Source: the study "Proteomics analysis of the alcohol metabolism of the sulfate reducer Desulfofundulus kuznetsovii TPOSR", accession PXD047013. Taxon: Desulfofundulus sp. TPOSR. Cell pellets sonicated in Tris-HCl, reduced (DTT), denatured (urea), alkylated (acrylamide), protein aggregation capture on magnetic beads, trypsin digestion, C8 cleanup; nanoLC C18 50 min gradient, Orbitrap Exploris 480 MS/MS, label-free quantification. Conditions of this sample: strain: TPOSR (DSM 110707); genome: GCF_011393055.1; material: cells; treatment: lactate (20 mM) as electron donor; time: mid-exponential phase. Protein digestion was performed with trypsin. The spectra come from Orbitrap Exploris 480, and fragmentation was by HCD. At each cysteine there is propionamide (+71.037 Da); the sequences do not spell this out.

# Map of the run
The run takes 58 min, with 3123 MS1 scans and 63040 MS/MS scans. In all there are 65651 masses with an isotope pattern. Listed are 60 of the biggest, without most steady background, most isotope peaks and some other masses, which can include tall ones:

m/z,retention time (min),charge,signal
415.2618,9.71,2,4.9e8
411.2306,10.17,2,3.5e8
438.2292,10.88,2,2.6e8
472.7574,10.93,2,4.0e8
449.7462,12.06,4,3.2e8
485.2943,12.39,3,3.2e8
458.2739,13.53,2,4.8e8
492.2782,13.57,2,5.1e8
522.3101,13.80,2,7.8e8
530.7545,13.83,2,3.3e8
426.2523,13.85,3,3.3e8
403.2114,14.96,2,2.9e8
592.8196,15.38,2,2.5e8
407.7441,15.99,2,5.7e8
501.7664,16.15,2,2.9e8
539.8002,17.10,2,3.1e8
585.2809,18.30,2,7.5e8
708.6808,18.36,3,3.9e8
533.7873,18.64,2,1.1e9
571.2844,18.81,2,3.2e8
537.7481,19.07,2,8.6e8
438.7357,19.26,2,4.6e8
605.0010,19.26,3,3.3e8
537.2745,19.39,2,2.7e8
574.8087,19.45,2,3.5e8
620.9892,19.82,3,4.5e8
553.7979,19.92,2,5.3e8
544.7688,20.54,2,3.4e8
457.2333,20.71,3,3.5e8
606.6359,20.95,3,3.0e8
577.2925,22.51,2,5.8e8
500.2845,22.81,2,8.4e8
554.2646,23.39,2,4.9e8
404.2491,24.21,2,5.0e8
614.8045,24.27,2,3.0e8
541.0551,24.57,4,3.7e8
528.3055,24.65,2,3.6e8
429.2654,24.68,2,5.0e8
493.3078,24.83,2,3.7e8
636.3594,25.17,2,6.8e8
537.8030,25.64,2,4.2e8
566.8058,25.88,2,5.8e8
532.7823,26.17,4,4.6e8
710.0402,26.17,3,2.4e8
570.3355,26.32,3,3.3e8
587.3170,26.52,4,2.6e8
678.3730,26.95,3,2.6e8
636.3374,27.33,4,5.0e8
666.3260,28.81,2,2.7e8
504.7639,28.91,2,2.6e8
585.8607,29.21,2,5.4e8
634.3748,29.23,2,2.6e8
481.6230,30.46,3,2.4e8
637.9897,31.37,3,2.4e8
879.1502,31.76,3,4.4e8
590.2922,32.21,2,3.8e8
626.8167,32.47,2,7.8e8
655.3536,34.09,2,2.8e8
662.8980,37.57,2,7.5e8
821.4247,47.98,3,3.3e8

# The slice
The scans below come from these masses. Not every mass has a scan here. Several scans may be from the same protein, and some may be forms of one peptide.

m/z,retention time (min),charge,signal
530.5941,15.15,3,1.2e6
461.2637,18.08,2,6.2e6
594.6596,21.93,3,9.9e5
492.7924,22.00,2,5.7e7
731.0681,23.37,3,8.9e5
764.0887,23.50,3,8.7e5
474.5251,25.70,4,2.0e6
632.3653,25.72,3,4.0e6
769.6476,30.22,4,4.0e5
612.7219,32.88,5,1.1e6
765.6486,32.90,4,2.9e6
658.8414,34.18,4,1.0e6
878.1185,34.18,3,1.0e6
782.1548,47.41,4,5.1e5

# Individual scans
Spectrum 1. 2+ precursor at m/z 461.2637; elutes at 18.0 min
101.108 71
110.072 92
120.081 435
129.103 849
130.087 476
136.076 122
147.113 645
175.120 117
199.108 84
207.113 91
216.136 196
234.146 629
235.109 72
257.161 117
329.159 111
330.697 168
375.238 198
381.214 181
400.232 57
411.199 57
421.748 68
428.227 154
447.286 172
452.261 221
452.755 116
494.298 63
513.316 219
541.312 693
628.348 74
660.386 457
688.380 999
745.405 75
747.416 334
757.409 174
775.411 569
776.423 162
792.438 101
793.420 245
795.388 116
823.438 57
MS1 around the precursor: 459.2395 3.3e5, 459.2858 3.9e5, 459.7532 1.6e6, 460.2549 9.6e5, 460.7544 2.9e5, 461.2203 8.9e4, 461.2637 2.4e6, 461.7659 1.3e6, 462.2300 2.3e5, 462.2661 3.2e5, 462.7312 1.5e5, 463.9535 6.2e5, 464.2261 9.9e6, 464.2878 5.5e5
ID: GDRVLFSK
Match probability: 99%
Source protein: Co-chaperonin GroES (groES, A0A1M6E6F8, Desulfofundulus thermosubterraneus)
Matched peaks: b(6) at 688.380; y(1)-H2O at 129.103; b(5) at 541.312; y(1) at 147.113; y(2) at 234.146; b(7) at 775.411; y(1)-NH3 at 130.087; a(6) at 660.386; F immonium at 120.081; a(7) at 747.416; precursor-H2O^2 at 452.261; a(5) at 513.316; y(6)^2 at 375.238; y(2)-H2O at 216.136; y(3) at 381.214; b(7)-H2O at 757.409; b(4) at 428.227; b(3) at 329.159; int FS-CO at 207.113; int FS at 235.109; K immonium at 101.108; y(4) at 494.298; b(4)-NH3 at 411.199; a(4) at 400.232

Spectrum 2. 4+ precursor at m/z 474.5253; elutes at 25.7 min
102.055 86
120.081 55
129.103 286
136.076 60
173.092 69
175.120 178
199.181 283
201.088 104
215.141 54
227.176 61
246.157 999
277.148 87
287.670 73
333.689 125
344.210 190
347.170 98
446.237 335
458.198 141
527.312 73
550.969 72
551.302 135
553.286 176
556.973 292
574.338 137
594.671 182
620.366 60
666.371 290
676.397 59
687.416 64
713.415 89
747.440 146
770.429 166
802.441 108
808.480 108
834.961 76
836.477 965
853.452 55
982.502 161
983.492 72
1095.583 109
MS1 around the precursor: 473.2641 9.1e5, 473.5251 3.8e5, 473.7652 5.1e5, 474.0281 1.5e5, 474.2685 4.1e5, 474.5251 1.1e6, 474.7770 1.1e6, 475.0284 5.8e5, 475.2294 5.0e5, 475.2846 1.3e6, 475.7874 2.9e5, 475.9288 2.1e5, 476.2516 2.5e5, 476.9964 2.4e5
ID: LLENGTRVPIDLKVGDR
Match probability: 99%
Source protein: Co-chaperonin GroES (groES, A0A1M6E6F8, Desulfofundulus thermosubterraneus)
Matched peaks: y(4) at 446.237; y(15)^3 at 556.973; a(2) at 199.181; y(6)^2 at 344.210; y(16)^3 at 594.671; y(1) at 175.120; y(14)^2 at 770.429; y(5) at 574.338; y(7) at 802.441; y(3) at 347.170; y(13)^2 at 713.415; E immonium at 102.055; y(15)^2 at 834.961; y(5)^2 at 287.670; y(6) at 687.416; b(2) at 227.176; y(12)-NH3^2 at 676.397

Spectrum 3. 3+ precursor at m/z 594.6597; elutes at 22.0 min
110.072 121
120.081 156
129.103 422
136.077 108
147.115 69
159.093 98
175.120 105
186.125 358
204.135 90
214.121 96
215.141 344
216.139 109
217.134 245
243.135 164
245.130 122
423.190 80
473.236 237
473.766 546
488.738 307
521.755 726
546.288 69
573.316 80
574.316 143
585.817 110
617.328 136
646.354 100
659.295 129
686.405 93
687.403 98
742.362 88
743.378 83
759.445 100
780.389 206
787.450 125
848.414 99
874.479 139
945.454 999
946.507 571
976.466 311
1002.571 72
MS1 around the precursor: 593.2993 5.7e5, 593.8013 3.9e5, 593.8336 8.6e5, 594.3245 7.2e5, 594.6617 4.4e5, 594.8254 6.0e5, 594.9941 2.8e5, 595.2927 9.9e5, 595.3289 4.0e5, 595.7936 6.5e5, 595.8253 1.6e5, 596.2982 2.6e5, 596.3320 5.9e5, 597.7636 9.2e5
ID: VGDRVLFSKYAGNEVK
Match probability: 90%
Source protein: Co-chaperonin GroES (groES, A0A1M6E6F8, Desulfofundulus thermosubterraneus)
Matched peaks: a(2) at 129.103; y(7) at 780.389; F immonium at 120.081; b(10)-H2O^2 at 574.316; b(8) at 874.479; y(6) at 617.328; b(7) at 787.450; Y immonium at 136.077; b(9) at 1002.571; y(5) at 546.288; y(1) at 147.115

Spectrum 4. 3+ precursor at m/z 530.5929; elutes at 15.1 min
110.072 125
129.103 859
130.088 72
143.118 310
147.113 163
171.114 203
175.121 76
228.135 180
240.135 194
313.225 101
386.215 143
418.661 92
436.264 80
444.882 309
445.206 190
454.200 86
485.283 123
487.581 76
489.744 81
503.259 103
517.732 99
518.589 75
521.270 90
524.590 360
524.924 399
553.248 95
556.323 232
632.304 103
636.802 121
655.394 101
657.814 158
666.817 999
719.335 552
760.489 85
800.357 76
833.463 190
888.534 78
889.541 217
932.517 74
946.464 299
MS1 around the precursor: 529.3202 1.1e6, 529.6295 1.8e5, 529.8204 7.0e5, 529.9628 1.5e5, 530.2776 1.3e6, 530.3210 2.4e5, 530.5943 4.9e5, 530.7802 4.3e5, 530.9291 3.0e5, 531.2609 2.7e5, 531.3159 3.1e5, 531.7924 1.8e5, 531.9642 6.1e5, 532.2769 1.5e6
ID: EKPQEGEVVAVGPGR, carrying a calcium ion in place of two protons (+37.947 Da) at an undetermined site
Match probability: 90%
Source protein: Co-chaperonin GroES (groES, A0A1M6E6F8, Desulfofundulus thermosubterraneus)
Matched peaks: y(13)^2 at 666.817; precursor-NH3^3 at 524.924; precursor-H2O^3 at 524.590; y(13)^3 at 444.882; y(6) at 556.323; b(2)-H2O at 240.135; int AVG at 228.135; y(13)-H2O^2 at 657.814; y(4) at 386.215; y(5) at 485.283; y(7) at 655.394; b(9)^2 at 517.732; b(10)^2 at 553.248; b(7)^2 at 418.661; y(10)^2 at 489.744; y(1) at 175.121; y(14)^3 at 487.581

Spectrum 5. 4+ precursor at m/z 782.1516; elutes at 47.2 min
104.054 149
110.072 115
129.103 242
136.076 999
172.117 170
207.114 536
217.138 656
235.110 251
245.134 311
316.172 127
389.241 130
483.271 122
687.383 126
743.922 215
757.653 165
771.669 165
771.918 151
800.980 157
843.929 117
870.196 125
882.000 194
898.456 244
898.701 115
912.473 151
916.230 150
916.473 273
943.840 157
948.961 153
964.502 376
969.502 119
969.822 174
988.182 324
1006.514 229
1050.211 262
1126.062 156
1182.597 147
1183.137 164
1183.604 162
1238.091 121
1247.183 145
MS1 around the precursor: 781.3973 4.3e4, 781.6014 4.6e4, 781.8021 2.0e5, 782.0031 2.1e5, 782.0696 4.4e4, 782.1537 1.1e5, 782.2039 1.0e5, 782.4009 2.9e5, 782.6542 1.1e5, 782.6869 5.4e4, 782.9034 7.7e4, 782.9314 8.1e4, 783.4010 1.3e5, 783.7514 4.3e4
ID: YAGNEVKIDDEEYLIMREADILGVIEK
Match probability: 90%
Source protein: Co-chaperonin GroES (groES, A0A1M6E6F8, Desulfofundulus thermosubterraneus)
Matched peaks: Y immonium at 136.076; int IM-CO at 217.138; a(2) at 207.114; y(25)^3 at 964.502; y(26)^3 at 988.182; int IM at 245.134; b(2) at 235.110; y(1)-H2O at 129.103; y(13)^2 at 743.922; y(15)^2 at 882.000; y(19)^2 at 1126.062; M immonium at 104.054; y(20)^2 at 1182.597; y(3) at 389.241; y(12)^2 at 687.383

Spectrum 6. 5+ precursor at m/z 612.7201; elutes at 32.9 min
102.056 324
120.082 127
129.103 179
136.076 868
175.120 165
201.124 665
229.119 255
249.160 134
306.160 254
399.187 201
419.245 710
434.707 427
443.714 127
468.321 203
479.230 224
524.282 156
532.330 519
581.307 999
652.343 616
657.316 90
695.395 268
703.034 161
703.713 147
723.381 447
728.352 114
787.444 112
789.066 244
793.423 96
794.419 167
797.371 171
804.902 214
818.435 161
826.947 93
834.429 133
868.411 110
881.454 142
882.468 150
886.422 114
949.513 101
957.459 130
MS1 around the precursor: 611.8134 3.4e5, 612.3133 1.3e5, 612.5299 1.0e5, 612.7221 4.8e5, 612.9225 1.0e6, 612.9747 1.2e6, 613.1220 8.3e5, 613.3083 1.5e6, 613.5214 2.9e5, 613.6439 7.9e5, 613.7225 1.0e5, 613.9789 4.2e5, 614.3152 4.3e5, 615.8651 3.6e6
ID: VGDRVLFSKYAGNEVKIDDEEYLIMR
Match probability: 90%
Source protein: Co-chaperonin GroES (groES, A0A1M6E6F8, Desulfofundulus thermosubterraneus)
Matched peaks: Y immonium at 136.076; y(3) at 419.245; y(4) at 532.330; E immonium at 102.056; y(5) at 695.395; y(2) at 306.160; b(21)^3 at 789.066; a(2) at 129.103; y(1) at 175.120; b(19)^3 at 703.034; b(15)^2 at 818.435; F immonium at 120.082; b(7) at 787.444
Likely co-fragmented peptide: DIPETVTEASAAAGYVSR, charge 3, m/z 612.97; its peaks: b(2) at 229.119; y(4) at 524.282; y(5) at 581.307; y(6) at 652.343; y(7) at 723.381; y(8) at 794.419; y(9) at 881.454

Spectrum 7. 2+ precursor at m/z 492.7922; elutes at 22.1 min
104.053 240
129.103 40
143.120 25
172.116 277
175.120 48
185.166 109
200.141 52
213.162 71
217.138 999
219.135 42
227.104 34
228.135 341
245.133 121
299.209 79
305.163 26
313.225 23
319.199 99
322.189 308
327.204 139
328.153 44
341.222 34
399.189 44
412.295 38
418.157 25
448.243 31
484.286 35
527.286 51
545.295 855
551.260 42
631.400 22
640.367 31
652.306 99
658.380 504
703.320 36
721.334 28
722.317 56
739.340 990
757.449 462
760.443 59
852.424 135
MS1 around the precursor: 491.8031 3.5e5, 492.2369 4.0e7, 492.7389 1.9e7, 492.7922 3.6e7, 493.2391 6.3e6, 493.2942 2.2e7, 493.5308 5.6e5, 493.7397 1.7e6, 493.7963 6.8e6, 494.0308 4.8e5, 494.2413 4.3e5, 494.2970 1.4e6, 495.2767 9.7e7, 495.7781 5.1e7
ID: GGIVLPETAK
Match probability: 99%
Source protein: Co-chaperonin GroES (groES, A0A1M6E6F8, Desulfofundulus thermosubterraneus)
Matched peaks: y(5) at 545.295; y(6) at 658.380; y(7) at 757.449; b(3) at 228.135; b(4) at 327.204; y(3) at 319.199; a(4) at 299.209; a(3) at 200.141; y(5)-H2O at 527.286; int PET at 328.153; int PETA at 399.189; y(1)-H2O at 129.103; y(6)-H2O at 640.367; y(4) at 448.243

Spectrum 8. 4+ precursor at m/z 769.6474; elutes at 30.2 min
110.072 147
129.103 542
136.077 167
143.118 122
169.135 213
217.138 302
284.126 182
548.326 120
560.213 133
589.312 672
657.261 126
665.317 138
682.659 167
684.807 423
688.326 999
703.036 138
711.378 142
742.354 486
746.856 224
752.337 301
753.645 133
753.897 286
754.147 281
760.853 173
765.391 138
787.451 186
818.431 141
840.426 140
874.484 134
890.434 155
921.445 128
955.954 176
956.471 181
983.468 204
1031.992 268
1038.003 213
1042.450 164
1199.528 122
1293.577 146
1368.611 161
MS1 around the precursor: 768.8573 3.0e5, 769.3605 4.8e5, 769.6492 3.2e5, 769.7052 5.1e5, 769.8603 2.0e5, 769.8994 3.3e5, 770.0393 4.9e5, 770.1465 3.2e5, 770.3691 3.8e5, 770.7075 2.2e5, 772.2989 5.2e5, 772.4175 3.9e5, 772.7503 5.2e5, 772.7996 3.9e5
Relative to scan 6, this peptide measures about 16.00 Da heavier. Recurring here: that scan's b(7), b(15)^2 and b(19)^3. Moved by the same mass: that scan's y(4) to 548.326, y(5) to 711.378.
ID: VGDRVLFSKYAGNEVKIDDEEYLIM[Oxidation]R
Match probability: 90%
Source protein: Co-chaperonin GroES (groES, A0A1M6E6F8, Desulfofundulus thermosubterraneus)
Matched peaks: a(2) at 129.103; precursor-CH4SO^4 iso1 at 753.897; precursor-CH4SO^4 iso2 at 754.147; b(7) at 787.451; y(16)^2 at 955.954; Y immonium at 136.077; y(5) at 711.378; b(15)^2 at 818.431; y(6) at 840.426; precursor-NH3^4 at 765.391; b(19)^3 at 703.036; b(8) at 874.484; precursor-CH4SO^4 at 753.645; y(9) at 1199.528; y(4) at 548.326

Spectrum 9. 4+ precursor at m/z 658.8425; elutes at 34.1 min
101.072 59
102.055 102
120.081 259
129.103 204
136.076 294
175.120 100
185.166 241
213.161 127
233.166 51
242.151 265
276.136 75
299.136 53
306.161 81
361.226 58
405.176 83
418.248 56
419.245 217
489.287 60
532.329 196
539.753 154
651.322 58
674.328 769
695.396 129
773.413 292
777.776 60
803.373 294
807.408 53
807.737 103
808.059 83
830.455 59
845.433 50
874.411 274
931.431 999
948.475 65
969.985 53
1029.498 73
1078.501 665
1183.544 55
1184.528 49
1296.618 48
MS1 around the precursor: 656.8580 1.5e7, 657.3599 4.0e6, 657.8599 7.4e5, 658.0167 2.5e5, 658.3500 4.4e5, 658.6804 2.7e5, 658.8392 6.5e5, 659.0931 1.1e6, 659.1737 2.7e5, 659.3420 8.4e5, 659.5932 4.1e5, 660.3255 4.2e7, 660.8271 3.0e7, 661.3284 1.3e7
Compared with scan 6, this peptide measures about 427.22 Da lighter. The peaks in common include that scan's y(1), y(2), y(3), y(4) and y(5).
ID: VLFSKYAGNEVKIDDEEYLIMR
Match probability: 90%
Source protein: Co-chaperonin GroES (groES, A0A1M6E6F8, Desulfofundulus thermosubterraneus)
Matched peaks: Y immonium at 136.076; F immonium at 120.081; a(2) at 185.166; y(3) at 419.245; y(4) at 532.329; y(5) at 695.396; b(2) at 213.161; y(20)^3 iso1 at 807.737; E immonium at 102.055; y(1) at 175.120; y(2) at 306.161; y(17)^2 at 1029.498; y(9) at 1183.544; y(20)^3 at 807.408; y(10) at 1296.618

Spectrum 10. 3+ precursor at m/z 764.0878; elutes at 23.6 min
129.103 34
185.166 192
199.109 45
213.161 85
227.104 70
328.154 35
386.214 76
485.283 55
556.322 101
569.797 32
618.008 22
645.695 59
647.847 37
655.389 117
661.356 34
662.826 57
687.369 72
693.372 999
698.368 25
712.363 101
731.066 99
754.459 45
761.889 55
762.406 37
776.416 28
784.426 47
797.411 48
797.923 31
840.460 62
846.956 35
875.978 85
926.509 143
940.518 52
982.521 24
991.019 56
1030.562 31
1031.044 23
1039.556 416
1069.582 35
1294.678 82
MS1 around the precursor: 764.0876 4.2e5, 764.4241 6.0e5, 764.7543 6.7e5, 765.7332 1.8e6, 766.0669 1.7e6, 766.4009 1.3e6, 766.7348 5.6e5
Against scan 4, this peptide measures about 700.48 Da heavier. Shared peaks include scan 4's y(4), y(5), y(6) and y(7).
ID: VLPETAKEKPQEGEVVAVGPGR
Match probability: 99%
Source protein: Co-chaperonin GroES (groES, A0A1M6E6F8, Desulfofundulus thermosubterraneus)
Matched peaks: y(20)^3 at 693.372; y(20)^2 at 1039.556; a(2) at 185.166; y(18)^2 at 926.509; y(7) at 655.389; y(6) at 556.322; y(21)^3 at 731.066; b(2) at 213.161; y(17)^2 at 875.978; y(13) at 1294.678; y(4) at 386.214; int PE at 227.104; y(16)^2 at 840.460; y(19)^2 at 991.019; y(5) at 485.283; y(10) at 940.518; int PE-CO at 199.109; y(8) at 754.459; y(13)^2 at 647.847; y(11) at 1069.582; int PET at 328.154; y(20)-H2O^2 at 1030.562; y(15)^2 at 776.416; y(19)-NH3^2 at 982.521; y(20)-NH3^2 at 1031.044

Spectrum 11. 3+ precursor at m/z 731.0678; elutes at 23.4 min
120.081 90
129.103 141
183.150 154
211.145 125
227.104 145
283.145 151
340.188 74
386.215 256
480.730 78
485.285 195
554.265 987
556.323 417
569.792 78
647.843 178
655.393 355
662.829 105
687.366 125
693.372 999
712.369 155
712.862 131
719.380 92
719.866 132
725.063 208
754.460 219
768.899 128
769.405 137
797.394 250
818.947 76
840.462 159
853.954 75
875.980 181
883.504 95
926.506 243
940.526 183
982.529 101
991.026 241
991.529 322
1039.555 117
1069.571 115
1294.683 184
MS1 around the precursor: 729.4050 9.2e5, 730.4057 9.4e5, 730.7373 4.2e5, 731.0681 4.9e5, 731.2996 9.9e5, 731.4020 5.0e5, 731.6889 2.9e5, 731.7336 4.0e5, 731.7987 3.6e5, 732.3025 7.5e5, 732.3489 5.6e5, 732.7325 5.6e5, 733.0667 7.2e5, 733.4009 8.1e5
Compared with scan 10, the neutral mass is about 99.06 Da lighter. Shared peaks include scan 10's y(13), y(13)^2, y(16)^2, y(17)^2, y(18)^2, y(19)^2, y(20)^2 and y(20)^3.
ID: LPETAKEKPQEGEVVAVGPGR
Match probability: 99%
Source protein: Co-chaperonin GroES (groES, A0A1M6E6F8, Desulfofundulus thermosubterraneus)
Matched peaks: y(20)^3 at 693.372; y(6) at 556.323; y(7) at 655.393; y(19)^2 iso1 at 991.529; y(4) at 386.215; y(18)^2 at 926.506; y(19)^2 at 991.026; y(8) at 754.460; precursor-H2O^3 at 725.063; y(5) at 485.285; y(13) at 1294.683; y(10) at 940.526; y(17)^2 at 875.980; y(13)^2 at 647.843; y(16)^2 at 840.462; a(2) at 183.150; int PE at 227.104; b(7) at 769.405; b(14)^2 at 768.899; b(2) at 211.145; y(20)^2 at 1039.555; y(11) at 1069.571; y(9) at 883.504; b(16)^2 at 853.954; b(3) at 340.188

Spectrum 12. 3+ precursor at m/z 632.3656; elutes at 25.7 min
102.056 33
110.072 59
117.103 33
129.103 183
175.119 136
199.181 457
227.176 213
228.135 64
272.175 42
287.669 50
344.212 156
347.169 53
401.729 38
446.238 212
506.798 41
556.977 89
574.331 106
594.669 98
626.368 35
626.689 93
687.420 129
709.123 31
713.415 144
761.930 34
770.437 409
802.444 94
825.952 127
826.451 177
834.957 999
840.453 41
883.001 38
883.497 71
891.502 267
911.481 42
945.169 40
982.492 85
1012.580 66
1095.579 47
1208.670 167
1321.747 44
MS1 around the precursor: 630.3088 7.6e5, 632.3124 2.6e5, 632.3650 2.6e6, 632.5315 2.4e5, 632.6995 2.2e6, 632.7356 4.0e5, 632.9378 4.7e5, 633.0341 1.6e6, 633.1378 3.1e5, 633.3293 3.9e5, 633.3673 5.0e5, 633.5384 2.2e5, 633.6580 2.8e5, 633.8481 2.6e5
Same neutral mass as scan 2, in a different charge state and at about the same time. Recurring here: scan 2's y(6), y(6)^2, y(7), y(13)^2, y(14)^2, y(15)^2, y(15)^3 and y(16)^3.
ID: LLENGTRVPIDLKVGDR
Match probability: 99%
Source protein: Co-chaperonin GroES (groES, A0A1M6E6F8, Desulfofundulus thermosubterraneus)
Matched peaks: y(15)^2 at 834.957; a(2) at 199.181; y(14)^2 at 770.437; y(16)^2 at 891.502; b(2) at 227.176; y(4) at 446.238; y(15)-NH3^2 at 826.451; b(11) at 1208.670; y(6)^2 at 344.212; y(13)^2 at 713.415; y(1) at 175.119; y(6) at 687.420; y(15)-H2O^2 at 825.952; y(5) at 574.331; y(16)^3 at 594.669; y(7) at 802.444; precursor-NH3^3 at 626.689; y(15)^3 at 556.977; b(8) at 883.497; y(9) at 1012.580; y(3) at 347.169; y(5)^2 at 287.669; b(12) at 1321.747; y(9)^2 at 506.798; y(7)^2 at 401.729; precursor-H2O^3 at 626.368; y(14)-NH3^2 at 761.930; E immonium at 102.056

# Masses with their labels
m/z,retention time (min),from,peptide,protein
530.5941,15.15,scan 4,EKPQEGEVVAVGPGR + a calcium ion in place of two protons (+37.947 Da) (site open),groES
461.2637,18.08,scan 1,GDRVLFSK,groES
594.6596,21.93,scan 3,VGDRVLFSKYAGNEVK,groES
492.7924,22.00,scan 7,GGIVLPETAK,groES
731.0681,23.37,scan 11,LPETAKEKPQEGEVVAVGPGR,groES
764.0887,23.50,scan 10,VLPETAKEKPQEGEVVAVGPGR,groES
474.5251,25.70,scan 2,LLENGTRVPIDLKVGDR,groES
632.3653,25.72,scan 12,LLENGTRVPIDLKVGDR,groES
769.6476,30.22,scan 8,VGDRVLFSKYAGNEVKIDDEEYLIM[Oxidation]R,groES
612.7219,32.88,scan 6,VGDRVLFSKYAGNEVKIDDEEYLIMR,groES
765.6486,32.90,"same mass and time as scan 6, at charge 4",VGDRVLFSKYAGNEVKIDDEEYLIMR,groES
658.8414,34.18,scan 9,VLFSKYAGNEVKIDDEEYLIMR,groES
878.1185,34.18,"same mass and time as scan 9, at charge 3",VLFSKYAGNEVKIDDEEYLIMR,groES
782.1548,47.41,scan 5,YAGNEVKIDDEEYLIMREADILGVIEK,groES

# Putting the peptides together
- Scans 1, 2, 3, 4, 5, 6, 7, 8, 9, 10, 11 and 12: 10 peptides of Co-chaperonin GroES (groES, A0A1M6E6F8, Desulfofundulus thermosubterraneus). These scans cover residues 23-96 of its 96 residues.